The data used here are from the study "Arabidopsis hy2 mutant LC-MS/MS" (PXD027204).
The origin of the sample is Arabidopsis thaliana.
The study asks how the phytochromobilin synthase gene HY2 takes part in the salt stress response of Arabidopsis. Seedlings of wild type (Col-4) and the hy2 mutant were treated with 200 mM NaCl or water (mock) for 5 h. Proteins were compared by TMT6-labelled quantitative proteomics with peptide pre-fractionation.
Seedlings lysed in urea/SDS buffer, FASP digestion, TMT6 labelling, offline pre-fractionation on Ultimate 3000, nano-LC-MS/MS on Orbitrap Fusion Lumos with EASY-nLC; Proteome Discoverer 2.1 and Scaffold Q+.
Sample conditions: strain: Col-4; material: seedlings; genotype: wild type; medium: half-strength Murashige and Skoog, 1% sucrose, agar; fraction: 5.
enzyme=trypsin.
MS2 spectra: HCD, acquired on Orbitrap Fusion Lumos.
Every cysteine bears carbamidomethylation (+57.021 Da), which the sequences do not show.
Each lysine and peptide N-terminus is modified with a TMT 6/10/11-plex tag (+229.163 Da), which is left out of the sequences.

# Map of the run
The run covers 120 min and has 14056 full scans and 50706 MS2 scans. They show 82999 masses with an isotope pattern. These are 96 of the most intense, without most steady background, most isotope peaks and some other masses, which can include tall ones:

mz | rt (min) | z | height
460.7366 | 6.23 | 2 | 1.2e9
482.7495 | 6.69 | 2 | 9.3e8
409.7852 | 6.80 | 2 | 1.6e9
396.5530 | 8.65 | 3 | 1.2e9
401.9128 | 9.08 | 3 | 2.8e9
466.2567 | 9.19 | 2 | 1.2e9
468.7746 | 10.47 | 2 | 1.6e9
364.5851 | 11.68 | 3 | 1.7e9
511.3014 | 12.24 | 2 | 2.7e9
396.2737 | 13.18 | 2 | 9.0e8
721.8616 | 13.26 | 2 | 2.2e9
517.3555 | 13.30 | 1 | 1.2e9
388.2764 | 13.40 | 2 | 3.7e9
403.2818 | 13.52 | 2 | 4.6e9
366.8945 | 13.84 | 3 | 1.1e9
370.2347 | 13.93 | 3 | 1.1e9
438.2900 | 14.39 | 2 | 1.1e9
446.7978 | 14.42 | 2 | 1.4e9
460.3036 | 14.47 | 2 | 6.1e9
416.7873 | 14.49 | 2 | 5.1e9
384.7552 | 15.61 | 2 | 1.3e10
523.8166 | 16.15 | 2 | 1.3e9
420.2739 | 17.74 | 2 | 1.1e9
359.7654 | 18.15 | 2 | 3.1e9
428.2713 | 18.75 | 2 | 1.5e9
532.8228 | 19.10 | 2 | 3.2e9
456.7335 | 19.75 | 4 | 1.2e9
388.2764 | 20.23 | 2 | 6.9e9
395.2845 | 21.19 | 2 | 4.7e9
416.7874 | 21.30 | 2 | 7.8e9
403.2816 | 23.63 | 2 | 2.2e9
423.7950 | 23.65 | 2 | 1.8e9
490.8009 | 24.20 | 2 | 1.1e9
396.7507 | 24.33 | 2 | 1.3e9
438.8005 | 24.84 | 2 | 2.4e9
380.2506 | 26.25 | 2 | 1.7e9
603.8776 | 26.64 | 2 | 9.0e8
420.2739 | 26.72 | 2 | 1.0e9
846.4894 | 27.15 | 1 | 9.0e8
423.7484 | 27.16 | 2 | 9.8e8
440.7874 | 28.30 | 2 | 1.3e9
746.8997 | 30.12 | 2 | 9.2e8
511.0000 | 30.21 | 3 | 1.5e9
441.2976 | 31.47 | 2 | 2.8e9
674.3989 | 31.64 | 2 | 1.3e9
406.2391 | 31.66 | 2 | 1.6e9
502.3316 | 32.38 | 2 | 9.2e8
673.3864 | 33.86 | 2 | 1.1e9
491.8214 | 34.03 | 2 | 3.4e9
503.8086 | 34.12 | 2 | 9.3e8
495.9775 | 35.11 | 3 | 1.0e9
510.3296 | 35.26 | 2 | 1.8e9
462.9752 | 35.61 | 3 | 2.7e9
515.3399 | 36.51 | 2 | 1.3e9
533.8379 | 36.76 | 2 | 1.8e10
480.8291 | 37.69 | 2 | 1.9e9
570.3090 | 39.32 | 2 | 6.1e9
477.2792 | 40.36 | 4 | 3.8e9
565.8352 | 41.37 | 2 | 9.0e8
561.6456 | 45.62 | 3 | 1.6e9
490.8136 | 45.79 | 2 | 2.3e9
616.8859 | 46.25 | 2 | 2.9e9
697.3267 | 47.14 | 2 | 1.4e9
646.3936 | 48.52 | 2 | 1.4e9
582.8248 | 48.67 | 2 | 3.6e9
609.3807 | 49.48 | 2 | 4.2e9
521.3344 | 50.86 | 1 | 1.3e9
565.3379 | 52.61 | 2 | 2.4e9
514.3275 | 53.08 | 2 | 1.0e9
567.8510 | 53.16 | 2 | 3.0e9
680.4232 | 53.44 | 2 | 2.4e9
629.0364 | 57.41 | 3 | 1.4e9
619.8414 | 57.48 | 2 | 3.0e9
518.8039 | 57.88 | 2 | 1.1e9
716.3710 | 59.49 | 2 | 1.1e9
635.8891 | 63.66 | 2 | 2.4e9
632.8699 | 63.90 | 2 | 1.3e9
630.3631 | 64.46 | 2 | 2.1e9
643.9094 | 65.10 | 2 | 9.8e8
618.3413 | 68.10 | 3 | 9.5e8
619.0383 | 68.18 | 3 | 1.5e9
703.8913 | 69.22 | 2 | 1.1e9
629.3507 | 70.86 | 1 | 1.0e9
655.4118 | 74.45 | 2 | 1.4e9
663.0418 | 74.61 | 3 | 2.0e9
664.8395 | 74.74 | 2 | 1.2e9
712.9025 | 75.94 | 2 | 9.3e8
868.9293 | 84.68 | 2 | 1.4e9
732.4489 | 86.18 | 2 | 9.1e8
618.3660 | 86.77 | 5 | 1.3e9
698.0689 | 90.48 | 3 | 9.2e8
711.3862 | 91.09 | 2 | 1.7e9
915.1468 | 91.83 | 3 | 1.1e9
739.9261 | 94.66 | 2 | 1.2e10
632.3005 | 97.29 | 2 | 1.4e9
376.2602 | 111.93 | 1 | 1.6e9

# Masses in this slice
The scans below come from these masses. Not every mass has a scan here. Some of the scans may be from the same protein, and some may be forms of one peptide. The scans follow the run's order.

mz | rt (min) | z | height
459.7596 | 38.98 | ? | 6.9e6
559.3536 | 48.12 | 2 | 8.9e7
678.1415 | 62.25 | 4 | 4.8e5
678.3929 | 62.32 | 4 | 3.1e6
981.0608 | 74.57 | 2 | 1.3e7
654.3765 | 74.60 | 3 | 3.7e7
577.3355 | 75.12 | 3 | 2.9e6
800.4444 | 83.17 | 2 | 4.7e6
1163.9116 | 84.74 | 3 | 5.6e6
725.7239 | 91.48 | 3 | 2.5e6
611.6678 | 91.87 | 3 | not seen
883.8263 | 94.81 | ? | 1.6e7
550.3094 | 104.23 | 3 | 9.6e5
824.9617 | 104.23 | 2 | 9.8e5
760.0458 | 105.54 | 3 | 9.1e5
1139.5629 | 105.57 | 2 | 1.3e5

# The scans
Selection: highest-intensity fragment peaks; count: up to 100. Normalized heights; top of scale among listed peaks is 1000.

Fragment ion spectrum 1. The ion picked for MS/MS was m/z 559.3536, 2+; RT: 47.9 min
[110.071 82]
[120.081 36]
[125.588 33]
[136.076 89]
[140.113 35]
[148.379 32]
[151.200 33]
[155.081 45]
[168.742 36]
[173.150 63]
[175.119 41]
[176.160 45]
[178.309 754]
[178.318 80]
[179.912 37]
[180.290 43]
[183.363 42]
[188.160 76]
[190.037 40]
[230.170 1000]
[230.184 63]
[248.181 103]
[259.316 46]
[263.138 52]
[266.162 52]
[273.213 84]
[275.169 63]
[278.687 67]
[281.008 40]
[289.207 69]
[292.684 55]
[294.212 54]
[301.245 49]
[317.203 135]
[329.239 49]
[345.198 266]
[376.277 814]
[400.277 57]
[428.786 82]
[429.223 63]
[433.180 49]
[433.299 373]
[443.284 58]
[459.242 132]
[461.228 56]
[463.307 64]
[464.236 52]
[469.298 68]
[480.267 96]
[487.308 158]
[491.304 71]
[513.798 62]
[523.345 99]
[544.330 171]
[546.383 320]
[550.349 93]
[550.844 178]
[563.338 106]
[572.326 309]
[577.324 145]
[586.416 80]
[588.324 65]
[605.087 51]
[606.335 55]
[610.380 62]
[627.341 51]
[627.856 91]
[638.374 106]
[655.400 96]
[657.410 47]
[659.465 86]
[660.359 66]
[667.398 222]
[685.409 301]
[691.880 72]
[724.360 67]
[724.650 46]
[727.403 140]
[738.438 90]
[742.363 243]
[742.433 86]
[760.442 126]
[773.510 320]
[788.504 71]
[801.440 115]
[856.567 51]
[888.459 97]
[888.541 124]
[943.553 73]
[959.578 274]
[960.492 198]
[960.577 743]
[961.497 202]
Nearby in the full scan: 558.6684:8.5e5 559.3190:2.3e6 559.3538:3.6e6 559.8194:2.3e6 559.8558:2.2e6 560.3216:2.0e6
Best hit: no confident match

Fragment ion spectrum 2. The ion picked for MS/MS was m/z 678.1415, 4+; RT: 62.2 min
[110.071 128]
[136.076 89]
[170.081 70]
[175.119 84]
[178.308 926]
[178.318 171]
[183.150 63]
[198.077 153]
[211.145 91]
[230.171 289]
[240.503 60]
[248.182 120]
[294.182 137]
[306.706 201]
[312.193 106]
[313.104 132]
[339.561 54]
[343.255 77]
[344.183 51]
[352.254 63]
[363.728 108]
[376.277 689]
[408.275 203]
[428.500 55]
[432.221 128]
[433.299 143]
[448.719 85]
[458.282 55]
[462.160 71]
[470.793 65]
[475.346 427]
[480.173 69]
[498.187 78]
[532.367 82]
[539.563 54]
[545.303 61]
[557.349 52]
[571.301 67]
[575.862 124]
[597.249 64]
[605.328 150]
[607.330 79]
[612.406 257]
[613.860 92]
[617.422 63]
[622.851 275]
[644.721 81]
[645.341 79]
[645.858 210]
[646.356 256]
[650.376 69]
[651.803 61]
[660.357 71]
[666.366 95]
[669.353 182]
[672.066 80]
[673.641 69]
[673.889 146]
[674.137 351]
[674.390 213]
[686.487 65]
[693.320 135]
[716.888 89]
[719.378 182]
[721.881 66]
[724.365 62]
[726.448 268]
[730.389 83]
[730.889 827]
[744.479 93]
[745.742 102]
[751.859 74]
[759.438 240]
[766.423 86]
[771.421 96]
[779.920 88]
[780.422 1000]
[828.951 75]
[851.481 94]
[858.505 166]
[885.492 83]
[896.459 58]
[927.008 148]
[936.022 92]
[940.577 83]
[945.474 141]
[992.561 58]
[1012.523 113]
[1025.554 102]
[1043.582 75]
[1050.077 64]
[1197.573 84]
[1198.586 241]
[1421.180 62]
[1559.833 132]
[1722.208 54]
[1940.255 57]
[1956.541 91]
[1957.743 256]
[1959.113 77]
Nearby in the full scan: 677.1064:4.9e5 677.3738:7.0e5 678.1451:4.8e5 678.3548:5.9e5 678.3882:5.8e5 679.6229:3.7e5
Best hit: LKDQEGDSEVPITINHVK
Confidence: 0.99
Alternative assignments: n/a
Fragment assignments:
| m/z | ion |
|---|---|
| 780.422 | b10^2 |
| 730.889 | b9^2 |
| 376.277 | y1 |
| 475.346 | y2 |
| 674.137 | prec-17^4 M+1 |
| 230.171 | cleaved tag |
| 622.851 | b7^2 |
| 726.448 | y4 |
| 612.406 | y3 |
| 674.390 | prec-17^4 M+2 |
| 408.275 | b3^2 |
| 306.706 | y3^2 |
| 927.008 | b13-18^2 |
| 673.889 | prec-17^4 |
| 294.182 | internal PIT-18 |
| 1559.833 | b10 |
| 110.071 | imm. H |
| 575.862 | y8^2 |
| 363.728 | y4^2 |
| 312.193 | internal PIT |
| 745.742 | b16^3 |
| 771.421 | b10-18^2 |
| 666.366 | b8^2 |
| 936.022 | b13^2 |
| 211.145 | internal PI |
| 885.492 | b12^2 |
| 940.577 | y6 |
| 343.255 | b1 |
| 828.951 | b11^2 |
| 673.641 | prec-18^4 |
| 721.881 | b9-18^2 |
| 470.793 | y6^2 |
| 183.150 | internal PI-28 |
| 992.561 | b14^2 |

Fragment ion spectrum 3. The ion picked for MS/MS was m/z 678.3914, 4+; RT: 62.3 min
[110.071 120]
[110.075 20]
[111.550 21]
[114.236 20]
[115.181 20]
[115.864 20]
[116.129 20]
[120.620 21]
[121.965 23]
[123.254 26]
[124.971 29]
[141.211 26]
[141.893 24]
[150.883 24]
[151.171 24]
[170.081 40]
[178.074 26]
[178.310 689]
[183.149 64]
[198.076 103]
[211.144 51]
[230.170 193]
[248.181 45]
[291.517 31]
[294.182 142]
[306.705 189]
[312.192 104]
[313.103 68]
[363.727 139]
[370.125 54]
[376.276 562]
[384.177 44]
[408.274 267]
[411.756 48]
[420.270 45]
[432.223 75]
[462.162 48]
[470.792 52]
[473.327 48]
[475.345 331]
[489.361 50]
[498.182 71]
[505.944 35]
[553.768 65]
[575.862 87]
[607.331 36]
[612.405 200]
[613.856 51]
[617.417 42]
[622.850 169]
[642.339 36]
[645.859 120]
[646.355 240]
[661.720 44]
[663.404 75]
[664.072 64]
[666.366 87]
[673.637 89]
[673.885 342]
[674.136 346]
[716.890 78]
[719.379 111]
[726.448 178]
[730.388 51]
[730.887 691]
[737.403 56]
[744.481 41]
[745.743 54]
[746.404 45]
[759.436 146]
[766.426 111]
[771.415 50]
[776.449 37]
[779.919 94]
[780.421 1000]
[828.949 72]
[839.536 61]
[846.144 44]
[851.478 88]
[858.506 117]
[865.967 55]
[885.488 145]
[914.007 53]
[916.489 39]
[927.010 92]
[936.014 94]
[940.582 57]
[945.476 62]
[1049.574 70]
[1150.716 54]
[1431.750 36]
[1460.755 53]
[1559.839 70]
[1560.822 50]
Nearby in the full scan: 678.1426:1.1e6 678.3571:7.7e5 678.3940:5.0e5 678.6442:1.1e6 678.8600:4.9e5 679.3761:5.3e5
Best hit: LKDQEGDSEVPITINHVK with an M+1 precursor
Confidence: 0.99
Alternative assignments: n/a
Fragment assignments:
| m/z | ion |
|---|---|
| 780.421 | b10^2 |
| 730.887 | b9^2 |
| 376.276 | y1 |
| 674.136 | prec-17^4 M+1 |
| 673.885 | prec-17^4 |
| 475.345 | y2 |
| 408.274 | b3^2 |
| 612.405 | y3 |
| 230.170 | cleaved tag |
| 306.705 | y3^2 |
| 726.448 | y4 |
| 622.850 | b7^2 |
| 885.488 | b12^2 |
| 294.182 | internal PIT-18 |
| 363.727 | y4^2 |
| 110.071 | imm. H |
| 312.192 | internal PIT |
| 936.014 | b13^2 |
| 927.010 | b13-18^2 |
| 673.637 | prec-18^4 |
| 575.862 | y8^2 |
| 666.366 | b8^2 |
| 828.949 | b11^2 |
| 1559.839 | b10 |
| 1049.574 | b15^2 |
| 183.149 | internal PI-28 |
| 839.536 | y5 |
| 940.582 | y6 |
| 745.743 | b16^3 |
| 1150.716 | y8 |
| 1460.755 | b9 |
| 470.792 | y6^2 |
| 211.144 | internal PI |
| 771.415 | b10-18^2 |
| 411.756 | y5-17^2 |
| 420.270 | y5^2 |

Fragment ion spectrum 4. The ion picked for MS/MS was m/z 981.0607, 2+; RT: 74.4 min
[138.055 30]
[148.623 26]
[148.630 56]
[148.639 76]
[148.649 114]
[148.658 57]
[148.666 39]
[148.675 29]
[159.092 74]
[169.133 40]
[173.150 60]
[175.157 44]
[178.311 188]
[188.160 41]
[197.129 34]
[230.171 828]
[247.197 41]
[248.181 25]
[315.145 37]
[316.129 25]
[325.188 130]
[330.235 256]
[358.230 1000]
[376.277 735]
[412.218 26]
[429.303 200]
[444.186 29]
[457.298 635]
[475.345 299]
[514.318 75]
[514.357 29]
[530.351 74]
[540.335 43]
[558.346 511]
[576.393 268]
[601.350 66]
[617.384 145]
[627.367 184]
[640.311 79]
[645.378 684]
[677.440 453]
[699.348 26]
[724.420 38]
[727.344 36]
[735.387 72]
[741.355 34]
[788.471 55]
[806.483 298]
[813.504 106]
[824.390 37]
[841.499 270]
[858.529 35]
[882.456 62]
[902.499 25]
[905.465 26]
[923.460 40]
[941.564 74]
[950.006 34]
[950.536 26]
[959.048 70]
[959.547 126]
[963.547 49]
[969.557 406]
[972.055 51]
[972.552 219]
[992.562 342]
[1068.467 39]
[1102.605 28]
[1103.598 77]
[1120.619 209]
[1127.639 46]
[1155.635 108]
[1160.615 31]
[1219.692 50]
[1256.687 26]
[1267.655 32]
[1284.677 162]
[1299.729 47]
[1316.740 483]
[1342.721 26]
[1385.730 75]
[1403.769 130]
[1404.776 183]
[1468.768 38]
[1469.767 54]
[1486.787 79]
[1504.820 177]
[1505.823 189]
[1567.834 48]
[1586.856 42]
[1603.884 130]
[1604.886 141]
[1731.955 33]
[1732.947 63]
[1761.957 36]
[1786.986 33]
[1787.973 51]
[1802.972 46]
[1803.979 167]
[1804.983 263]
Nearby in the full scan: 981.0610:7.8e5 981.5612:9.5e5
Best hit: QVTSPVQWETTVK
Confidence: 0.99
Alternative assignments: n/a
Fragment assignments:
| m/z | ion |
|---|---|
| 358.230 | b1 |
| 230.171 | cleaved tag |
| 376.277 | y1 |
| 645.378 | b4 |
| 457.298 | b2 |
| 558.346 | b3 |
| 1316.740 | y9 |
| 677.440 | y4 |
| 969.557 | b7 |
| 992.562 | y6 |
| 475.345 | y2 |
| 806.483 | y5 |
| 841.499 | b6 |
| 576.393 | y3 |
| 330.235 | a1 |
| 972.552 | prec-17^2 |
| 1120.619 | y7 |
| 429.303 | a2 |
| 1505.823 | y11 M+1 |
| 627.367 | b4-18 |
| 1404.776 | y10 M+1 |
| 1504.820 | y11 |
| 1284.677 | b9 |
| 617.384 | a4 |
| 1604.886 | y12 M+1 |
| 325.188 | internal PVQ |
| 1403.769 | y10 |
| 1603.884 | y12 |
| 1155.635 | b8 |
| 813.504 | a6 |
| 1486.787 | b11 |
| 640.311 | internal PVQWE |
| 1103.598 | y7-17 |
| 1385.730 | b10 |
| 530.351 | a3 |
| 159.092 | imm. W |
| 941.564 | a7 |
| 788.471 | y5-18 |
| 1469.767 | b11-18 M+1 |
| 972.055 | prec-18^2 |
| 1219.692 | y8 |
| 1567.834 | b12-18 |
| 1127.639 | a8 |
| 540.335 | b3-18 |
| 1586.856 | y12-17 |
| 169.133 | internal PV-28 |
| 724.420 | b5-18 |
| 1468.768 | b11-18 |
| 315.145 | internal QW |
| 741.355 | internal PVQWET |
| 197.129 | internal PV |
| 1267.655 | b9-17 |
| 444.186 | internal QWE |
| 1102.605 | y7-18 |
| 412.218 | internal SPVQ |
| 1256.687 | a9 |
| 316.129 | internal WE |

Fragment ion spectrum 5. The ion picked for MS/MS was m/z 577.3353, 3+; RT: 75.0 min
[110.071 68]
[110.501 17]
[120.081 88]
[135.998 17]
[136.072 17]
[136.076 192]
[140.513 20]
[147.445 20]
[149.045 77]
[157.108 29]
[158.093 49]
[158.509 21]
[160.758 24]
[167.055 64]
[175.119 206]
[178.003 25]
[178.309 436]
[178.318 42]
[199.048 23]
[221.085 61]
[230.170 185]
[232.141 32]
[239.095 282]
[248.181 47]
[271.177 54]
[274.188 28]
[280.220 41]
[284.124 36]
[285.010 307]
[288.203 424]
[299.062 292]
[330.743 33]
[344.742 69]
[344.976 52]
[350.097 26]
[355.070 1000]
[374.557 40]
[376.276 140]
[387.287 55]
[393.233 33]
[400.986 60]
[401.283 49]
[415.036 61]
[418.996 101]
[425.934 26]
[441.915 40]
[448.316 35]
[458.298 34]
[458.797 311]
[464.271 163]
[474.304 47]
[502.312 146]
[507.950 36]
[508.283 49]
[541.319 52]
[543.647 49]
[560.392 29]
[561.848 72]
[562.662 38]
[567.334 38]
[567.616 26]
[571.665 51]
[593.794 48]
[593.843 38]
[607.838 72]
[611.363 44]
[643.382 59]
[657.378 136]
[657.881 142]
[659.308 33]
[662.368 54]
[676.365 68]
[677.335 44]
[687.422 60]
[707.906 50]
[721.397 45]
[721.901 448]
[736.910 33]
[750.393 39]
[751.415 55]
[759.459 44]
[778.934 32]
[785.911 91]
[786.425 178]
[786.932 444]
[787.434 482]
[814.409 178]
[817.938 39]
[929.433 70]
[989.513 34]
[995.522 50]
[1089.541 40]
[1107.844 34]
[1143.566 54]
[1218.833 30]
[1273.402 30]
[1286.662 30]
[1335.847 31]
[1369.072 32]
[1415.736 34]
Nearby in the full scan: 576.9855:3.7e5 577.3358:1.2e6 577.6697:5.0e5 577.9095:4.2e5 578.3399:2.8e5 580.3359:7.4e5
Best hit: KTLDSFYELR
Confidence: 0.99
Alternative assignments: n/a
Fragment assignments:
| m/z | ion |
|---|---|
| 721.901 | b8^2 |
| 288.203 | y2 |
| 458.797 | b4^2 |
| 175.119 | y1 |
| 136.076 | imm. Y |
| 230.170 | cleaved tag |
| 814.409 | y6 |
| 502.312 | b5^2 |
| 657.881 | b7^2 M+1 |
| 657.378 | b7^2 |
| 120.081 | imm. F |
| 929.433 | y7 |
| 344.742 | b2^2 |
| 271.177 | y2-17 |
| 1143.566 | y9 |
| 401.283 | b3^2 |
| 158.093 | y1-17 |
| 567.334 | b6-17^2 |
| 157.108 | y1-18 |

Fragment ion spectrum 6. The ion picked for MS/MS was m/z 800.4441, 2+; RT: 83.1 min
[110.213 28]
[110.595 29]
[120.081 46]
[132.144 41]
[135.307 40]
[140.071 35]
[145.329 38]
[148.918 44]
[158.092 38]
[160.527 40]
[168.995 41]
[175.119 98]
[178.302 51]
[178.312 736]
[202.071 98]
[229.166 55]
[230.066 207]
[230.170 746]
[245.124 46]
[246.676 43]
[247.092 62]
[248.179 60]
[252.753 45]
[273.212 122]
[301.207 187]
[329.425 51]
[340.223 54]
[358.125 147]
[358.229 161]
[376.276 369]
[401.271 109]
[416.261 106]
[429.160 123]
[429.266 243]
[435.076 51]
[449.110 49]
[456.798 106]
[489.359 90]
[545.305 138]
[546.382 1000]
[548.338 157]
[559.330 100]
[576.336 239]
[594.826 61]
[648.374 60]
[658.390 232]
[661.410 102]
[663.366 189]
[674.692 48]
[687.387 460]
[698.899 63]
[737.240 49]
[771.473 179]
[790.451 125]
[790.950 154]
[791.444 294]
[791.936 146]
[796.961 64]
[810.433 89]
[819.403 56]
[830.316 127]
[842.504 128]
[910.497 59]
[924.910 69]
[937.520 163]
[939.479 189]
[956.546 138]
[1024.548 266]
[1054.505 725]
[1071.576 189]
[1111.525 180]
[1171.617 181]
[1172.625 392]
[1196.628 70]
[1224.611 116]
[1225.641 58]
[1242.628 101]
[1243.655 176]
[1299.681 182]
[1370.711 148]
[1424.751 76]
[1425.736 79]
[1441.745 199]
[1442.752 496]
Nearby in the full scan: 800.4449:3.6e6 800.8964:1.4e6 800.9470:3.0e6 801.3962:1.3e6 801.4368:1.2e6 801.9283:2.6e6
Best hit: AGAFSFEDGLK
Confidence: 0.99
Alternative assignments: n/a
Fragment assignments:
| m/z | ion |
|---|---|
| 546.382 | y3 |
| 230.170 | cleaved tag |
| 1054.505 | b8 |
| 376.276 | y1 |
| 791.444 | prec-18^2 |
| 1024.548 | y7 |
| 429.266 | b3 |
| 576.336 | b4 |
| 663.366 | b5 |
| 939.479 | b7 |
| 301.207 | b1 |
| 1299.681 | y10 |
| 1171.617 | y8 |
| 1111.525 | b9 |
| 937.520 | y6 |
| 358.229 | b2 |
| 548.338 | a4 |
| 791.936 | prec-17^2 |
| 790.451 | y5 |
| 273.212 | a1 |
| 1224.611 | b10 |
| 401.271 | a3 |
| 661.410 | y4 |
| 489.359 | y2 |
| 810.433 | b6 |
| 1225.641 | y9-17 |
| 120.081 | imm. F |

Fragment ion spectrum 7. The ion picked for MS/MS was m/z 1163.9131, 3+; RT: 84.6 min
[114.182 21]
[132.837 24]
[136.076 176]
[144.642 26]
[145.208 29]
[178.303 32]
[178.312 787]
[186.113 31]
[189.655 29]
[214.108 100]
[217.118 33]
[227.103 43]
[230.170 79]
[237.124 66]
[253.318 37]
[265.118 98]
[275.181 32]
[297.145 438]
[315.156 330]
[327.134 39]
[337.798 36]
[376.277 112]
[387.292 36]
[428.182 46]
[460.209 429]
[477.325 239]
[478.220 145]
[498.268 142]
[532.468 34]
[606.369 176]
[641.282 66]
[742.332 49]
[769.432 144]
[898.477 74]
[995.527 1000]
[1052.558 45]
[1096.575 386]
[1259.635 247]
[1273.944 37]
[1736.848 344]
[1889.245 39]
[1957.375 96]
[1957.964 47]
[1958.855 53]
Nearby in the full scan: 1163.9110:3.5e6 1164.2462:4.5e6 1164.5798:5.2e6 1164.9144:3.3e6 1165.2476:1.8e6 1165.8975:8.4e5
Best hit: no confident match

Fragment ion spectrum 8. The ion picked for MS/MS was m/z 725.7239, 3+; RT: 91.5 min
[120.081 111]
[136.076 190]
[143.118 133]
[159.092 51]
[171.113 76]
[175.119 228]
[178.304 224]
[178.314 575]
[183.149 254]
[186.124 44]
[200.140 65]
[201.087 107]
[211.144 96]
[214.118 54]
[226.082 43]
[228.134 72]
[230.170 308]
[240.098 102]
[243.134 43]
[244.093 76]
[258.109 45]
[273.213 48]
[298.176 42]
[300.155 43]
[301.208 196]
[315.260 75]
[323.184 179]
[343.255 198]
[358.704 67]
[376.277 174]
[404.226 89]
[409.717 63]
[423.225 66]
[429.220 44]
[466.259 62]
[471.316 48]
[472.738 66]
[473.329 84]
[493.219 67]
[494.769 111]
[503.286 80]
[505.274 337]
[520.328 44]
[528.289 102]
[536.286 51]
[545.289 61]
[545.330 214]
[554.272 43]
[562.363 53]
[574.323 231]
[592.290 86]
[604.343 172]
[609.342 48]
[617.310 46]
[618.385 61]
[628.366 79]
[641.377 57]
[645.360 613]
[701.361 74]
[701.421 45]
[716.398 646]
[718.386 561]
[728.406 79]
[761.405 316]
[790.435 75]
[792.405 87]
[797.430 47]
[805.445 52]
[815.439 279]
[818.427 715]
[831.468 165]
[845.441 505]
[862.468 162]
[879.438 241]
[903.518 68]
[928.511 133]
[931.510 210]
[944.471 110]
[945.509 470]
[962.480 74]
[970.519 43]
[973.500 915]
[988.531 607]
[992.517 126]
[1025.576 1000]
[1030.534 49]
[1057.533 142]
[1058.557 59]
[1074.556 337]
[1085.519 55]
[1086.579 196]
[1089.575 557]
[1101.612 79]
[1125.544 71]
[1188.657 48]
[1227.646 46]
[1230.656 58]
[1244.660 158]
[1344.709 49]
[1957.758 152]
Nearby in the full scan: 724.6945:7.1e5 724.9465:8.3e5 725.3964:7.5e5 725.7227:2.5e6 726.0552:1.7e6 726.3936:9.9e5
Best hit: ICAAAEQIPLSSLVM[Oxidation]GNR
Confidence: 0.99
Alternative assignments: n/a
Fragment assignments:
| m/z | ion |
|---|---|
| 1025.576 | y10-64 |
| 973.500 | b7 |
| 716.398 | b5 |
| 645.360 | b4 |
| 1089.575 | y10 |
| 845.441 | b6 |
| 945.509 | a7 |
| 230.170 | cleaved tag |
| 815.439 | y8-64 |
| 879.438 | y8 |
| 574.323 | b3 |
| 175.119 | y1 |
| 343.255 | b1 |
| 1086.579 | b8 |
| 992.517 | y9 |
| 528.289 | y5-64 |
| 792.405 | y7 |
| 592.290 | y5 |
| 503.286 | b2 |
| 728.406 | y7-64 |
| 315.260 | a1 |
| 493.219 | y4 |
| 545.289 | y10^2 |
| 641.377 | y6-64 |
| 214.118 | internal AAA |
| 536.286 | y10-18^2 |
| 429.220 | y4-64 |
| 298.176 | internal PLS |

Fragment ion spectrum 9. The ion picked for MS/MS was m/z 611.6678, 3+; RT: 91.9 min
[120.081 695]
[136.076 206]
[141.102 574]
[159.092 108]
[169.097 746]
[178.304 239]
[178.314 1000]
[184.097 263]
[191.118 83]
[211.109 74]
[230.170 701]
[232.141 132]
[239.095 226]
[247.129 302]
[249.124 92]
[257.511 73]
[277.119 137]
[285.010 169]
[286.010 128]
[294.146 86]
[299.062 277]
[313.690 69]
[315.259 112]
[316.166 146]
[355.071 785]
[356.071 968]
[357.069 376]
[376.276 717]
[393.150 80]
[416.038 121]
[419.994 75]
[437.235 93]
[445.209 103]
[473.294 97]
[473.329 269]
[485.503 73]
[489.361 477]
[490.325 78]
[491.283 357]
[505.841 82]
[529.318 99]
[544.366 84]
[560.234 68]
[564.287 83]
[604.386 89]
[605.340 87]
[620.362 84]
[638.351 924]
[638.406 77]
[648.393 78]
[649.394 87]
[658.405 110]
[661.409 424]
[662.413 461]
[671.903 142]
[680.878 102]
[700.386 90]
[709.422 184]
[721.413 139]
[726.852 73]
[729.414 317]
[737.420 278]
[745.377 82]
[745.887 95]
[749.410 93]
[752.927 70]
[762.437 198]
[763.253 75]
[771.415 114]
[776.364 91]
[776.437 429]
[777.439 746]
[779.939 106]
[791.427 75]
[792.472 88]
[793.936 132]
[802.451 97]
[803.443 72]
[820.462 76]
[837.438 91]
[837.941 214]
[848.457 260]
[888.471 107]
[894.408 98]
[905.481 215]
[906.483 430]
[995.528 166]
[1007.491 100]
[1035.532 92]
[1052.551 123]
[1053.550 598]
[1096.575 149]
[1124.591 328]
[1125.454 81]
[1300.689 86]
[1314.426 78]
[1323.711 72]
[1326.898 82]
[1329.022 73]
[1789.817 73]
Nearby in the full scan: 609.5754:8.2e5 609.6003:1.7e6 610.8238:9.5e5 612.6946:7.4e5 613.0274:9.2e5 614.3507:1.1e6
Best hit: no peptide assigned

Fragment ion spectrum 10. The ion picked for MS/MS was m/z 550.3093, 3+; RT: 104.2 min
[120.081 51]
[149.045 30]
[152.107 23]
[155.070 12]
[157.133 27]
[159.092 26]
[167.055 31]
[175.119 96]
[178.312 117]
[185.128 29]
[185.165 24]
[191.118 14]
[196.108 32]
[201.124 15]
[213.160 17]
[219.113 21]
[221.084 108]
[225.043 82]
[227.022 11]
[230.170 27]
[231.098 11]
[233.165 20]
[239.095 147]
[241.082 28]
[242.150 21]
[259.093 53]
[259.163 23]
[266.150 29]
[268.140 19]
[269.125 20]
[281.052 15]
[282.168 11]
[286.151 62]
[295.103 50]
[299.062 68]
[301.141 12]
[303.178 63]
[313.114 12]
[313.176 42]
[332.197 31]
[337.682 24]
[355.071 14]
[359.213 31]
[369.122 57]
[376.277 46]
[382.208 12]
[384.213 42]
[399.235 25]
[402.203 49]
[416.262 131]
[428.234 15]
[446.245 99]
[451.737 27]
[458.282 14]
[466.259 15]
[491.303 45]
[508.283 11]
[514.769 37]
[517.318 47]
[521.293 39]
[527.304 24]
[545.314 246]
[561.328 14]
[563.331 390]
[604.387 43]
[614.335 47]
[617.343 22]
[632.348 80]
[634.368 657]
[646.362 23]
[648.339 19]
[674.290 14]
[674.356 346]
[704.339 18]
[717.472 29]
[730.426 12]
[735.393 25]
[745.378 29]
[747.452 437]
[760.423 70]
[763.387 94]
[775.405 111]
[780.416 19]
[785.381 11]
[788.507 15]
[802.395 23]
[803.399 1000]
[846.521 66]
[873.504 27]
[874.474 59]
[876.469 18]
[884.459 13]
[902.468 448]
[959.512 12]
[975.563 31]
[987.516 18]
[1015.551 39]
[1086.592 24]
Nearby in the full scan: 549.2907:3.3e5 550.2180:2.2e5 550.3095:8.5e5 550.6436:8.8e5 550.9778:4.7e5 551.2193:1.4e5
Best hit: ESVEEVLAFIQR
Confidence: 0.99
Alternative assignments: n/a
Fragment assignments:
| m/z | ion |
|---|---|
| 803.399 | b5 |
| 634.368 | y5 |
| 902.468 | b6 |
| 747.452 | y6 |
| 563.331 | y4 |
| 674.356 | b4 |
| 545.314 | b3 |
| 416.262 | y3 |
| 775.405 | a5 |
| 446.245 | b2 |
| 175.119 | y1 |
| 846.521 | y7 |
| 303.178 | y2 |
| 286.151 | y2-17 |
| 874.474 | a6 |
| 259.093 | internal EE |
| 120.081 | imm. F |
| 517.318 | a3 |
| 1015.551 | b7 |
| 359.213 | b1 |
| 975.563 | y8 |
| 332.197 | internal LAF |
| 185.128 | internal LA |
| 241.082 | internal EE-18 |
| 230.170 | cleaved tag |
| 157.133 | internal LA-28 |
| 399.235 | y3-17 |
| 185.165 | internal VL-28 |
| 1086.592 | b8 |
| 527.304 | b3-18 |
| 646.362 | a4 |
| 617.343 | y5-17 |
| 219.113 | internal AF |
| 242.150 | internal IQ |
| 213.160 | internal VL |
| 428.234 | b2-18 |
| 191.118 | internal AF-28 |
| 884.459 | b6-18 |
| 730.426 | y6-17 |
| 231.098 | internal EE-28 |
| 785.381 | b5-18 |
| 282.168 | y4^2 |

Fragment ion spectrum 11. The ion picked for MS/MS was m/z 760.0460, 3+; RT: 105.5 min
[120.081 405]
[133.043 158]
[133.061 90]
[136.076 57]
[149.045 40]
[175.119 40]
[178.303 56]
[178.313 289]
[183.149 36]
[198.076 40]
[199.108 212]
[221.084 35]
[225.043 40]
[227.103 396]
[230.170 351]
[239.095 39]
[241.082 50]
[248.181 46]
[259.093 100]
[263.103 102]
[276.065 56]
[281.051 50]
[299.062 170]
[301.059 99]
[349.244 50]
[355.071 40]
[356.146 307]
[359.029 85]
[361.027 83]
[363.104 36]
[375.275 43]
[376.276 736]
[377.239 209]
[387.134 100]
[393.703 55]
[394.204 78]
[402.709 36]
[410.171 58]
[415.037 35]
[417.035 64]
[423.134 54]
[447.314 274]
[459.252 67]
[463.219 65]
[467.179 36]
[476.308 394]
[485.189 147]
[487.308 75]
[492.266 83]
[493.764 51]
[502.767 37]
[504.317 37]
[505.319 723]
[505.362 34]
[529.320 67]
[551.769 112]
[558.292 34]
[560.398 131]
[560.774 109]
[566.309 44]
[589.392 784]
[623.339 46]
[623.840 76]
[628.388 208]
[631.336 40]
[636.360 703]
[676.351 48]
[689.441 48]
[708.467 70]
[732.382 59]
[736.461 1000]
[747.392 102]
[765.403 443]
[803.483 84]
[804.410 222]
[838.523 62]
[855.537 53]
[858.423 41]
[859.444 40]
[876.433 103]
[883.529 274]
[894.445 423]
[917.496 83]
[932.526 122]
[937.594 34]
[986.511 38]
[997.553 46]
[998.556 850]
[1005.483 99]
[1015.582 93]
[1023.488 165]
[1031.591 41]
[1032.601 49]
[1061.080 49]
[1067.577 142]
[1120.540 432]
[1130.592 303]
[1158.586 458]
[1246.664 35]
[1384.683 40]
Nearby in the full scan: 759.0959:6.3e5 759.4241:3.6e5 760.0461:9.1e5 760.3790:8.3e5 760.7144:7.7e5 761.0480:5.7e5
Best hit: FVLFFDCPEEEMEK
Confidence: 0.99
Alternative assignments: n/a
Fragment assignments:
| m/z | ion |
|---|---|
| 736.461 | b4 |
| 998.556 | b6 |
| 589.392 | b3 |
| 376.276 | y1 |
| 505.319 | y2 |
| 636.360 | y3 |
| 1158.586 | b7 |
| 765.403 | y4 |
| 1120.540 | y7 |
| 894.445 | y5 |
| 120.081 | imm. F |
| 227.103 | internal PE |
| 476.308 | b2 |
| 230.170 | cleaved tag |
| 356.146 | internal PEE |
| 1130.592 | a7 |
| 883.529 | b5 |
| 199.108 | internal PE-28 |
| 377.239 | b1 |
| 1023.488 | y6 |
| 133.043 | imm. C(cam) |
| 485.189 | internal PEEE |
| 551.769 | y7-18^2 |
| 560.774 | y7^2 |
| 876.433 | y5-18 |
| 263.103 | internal FD |
| 747.392 | y4-18 |
| 387.134 | internal CPE |
| 259.093 | internal EE |
| 1005.483 | y6-18 |
| 487.308 | y2-18 |
| 708.467 | a4 |
| 410.171 | internal FFD |
| 276.065 | internal DC |
| 423.134 | internal FDC |
| 855.537 | a5 |
| 349.244 | a1 |
| 241.082 | internal EE-18 |
| 1384.683 | b9 |

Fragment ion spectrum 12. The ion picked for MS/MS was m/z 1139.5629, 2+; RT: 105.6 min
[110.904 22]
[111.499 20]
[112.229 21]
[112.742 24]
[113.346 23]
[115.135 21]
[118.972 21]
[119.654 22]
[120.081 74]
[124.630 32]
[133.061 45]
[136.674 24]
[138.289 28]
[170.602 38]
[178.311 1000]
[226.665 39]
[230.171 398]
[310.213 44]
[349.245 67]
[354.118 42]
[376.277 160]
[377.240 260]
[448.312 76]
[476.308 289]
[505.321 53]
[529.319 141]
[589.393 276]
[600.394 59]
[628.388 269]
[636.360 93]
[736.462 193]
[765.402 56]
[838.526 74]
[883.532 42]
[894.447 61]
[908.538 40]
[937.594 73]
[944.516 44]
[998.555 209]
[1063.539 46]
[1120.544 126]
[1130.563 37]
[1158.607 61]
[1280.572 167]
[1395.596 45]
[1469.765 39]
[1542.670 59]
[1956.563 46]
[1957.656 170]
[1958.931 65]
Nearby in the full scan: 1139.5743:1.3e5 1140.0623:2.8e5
Same neutral mass as scan 11, at another charge and at about the same time. Shared peaks include that scan's b5, b6, y1, y2, y3, y4, y5 and y7.
Best hit: FVLFFDCPEEEMEK
Confidence: 0.99
Alternative assignments: n/a
Fragment assignments:
| m/z | ion |
|---|---|
| 230.171 | cleaved tag |
| 476.308 | b2 |
| 589.393 | b3 |
| 377.240 | b1 |
| 998.555 | b6 |
| 736.462 | b4 |
| 1280.572 | y8 |
| 376.277 | y1 |
| 1120.544 | y7 |
| 636.360 | y3 |
| 448.312 | a2 |
| 120.081 | imm. F |
| 349.245 | a1 |
| 894.447 | y5 |
| 1542.670 | y10 |
| 765.402 | y4 |
| 505.321 | y2 |
| 1395.596 | y9 |
| 883.532 | b5 |
| 1130.563 | prec-18^2 |

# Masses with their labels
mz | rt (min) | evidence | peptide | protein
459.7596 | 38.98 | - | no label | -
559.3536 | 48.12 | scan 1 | no label | -
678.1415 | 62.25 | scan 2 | LKDQEGDSEVPITINHVK | a variant or close relative of CYP706A5 (A0A178UVW4)
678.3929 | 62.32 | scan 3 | LKDQEGDSEVPITINHVK with an M+1 precursor | a variant or close relative of CYP706A5 (A0A178UVW4)
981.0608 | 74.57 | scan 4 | QVTSPVQWETTVK | hypothetical protein (A0A5S9X2M9)
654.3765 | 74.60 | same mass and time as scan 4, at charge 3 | QVTSPVQWETTVK | hypothetical protein (A0A5S9X2M9)
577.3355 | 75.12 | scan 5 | KTLDSFYELR | CYP706A5 (A0A178UVW4)
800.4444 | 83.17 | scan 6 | AGAFSFEDGLK | hypothetical protein (A0A5S9X2M9)
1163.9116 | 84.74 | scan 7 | no label | -
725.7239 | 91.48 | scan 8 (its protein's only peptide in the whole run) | ICAAAEQIPLSSLVM[Oxidation]GNR | hypothetical protein (A0A384KJY5) (rests on one peptide)
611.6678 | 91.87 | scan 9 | no label | -
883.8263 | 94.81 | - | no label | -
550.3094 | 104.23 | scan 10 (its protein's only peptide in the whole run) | ESVEEVLAFIQR | STR7 (rests on one peptide)
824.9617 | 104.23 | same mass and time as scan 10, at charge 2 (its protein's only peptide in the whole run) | ESVEEVLAFIQR | STR7 (rests on one peptide)
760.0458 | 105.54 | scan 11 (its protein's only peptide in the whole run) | FVLFFDCPEEEMEK | UMK3 (rests on one peptide)
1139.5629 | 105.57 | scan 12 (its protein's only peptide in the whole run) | FVLFFDCPEEEMEK | UMK3 (rests on one peptide)

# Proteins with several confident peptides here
- Scans 2, 3 and 5: 2 peptides of CYP706A5 (At4g12310, A0A178UVW4) or of its close relatives.
- Scans 4 and 6: 2 peptides of hypothetical protein (AN1_LOCUS9423, A0A5S9X2M9). These scans cover residues 192-202 and 344-356 of its 393 residues.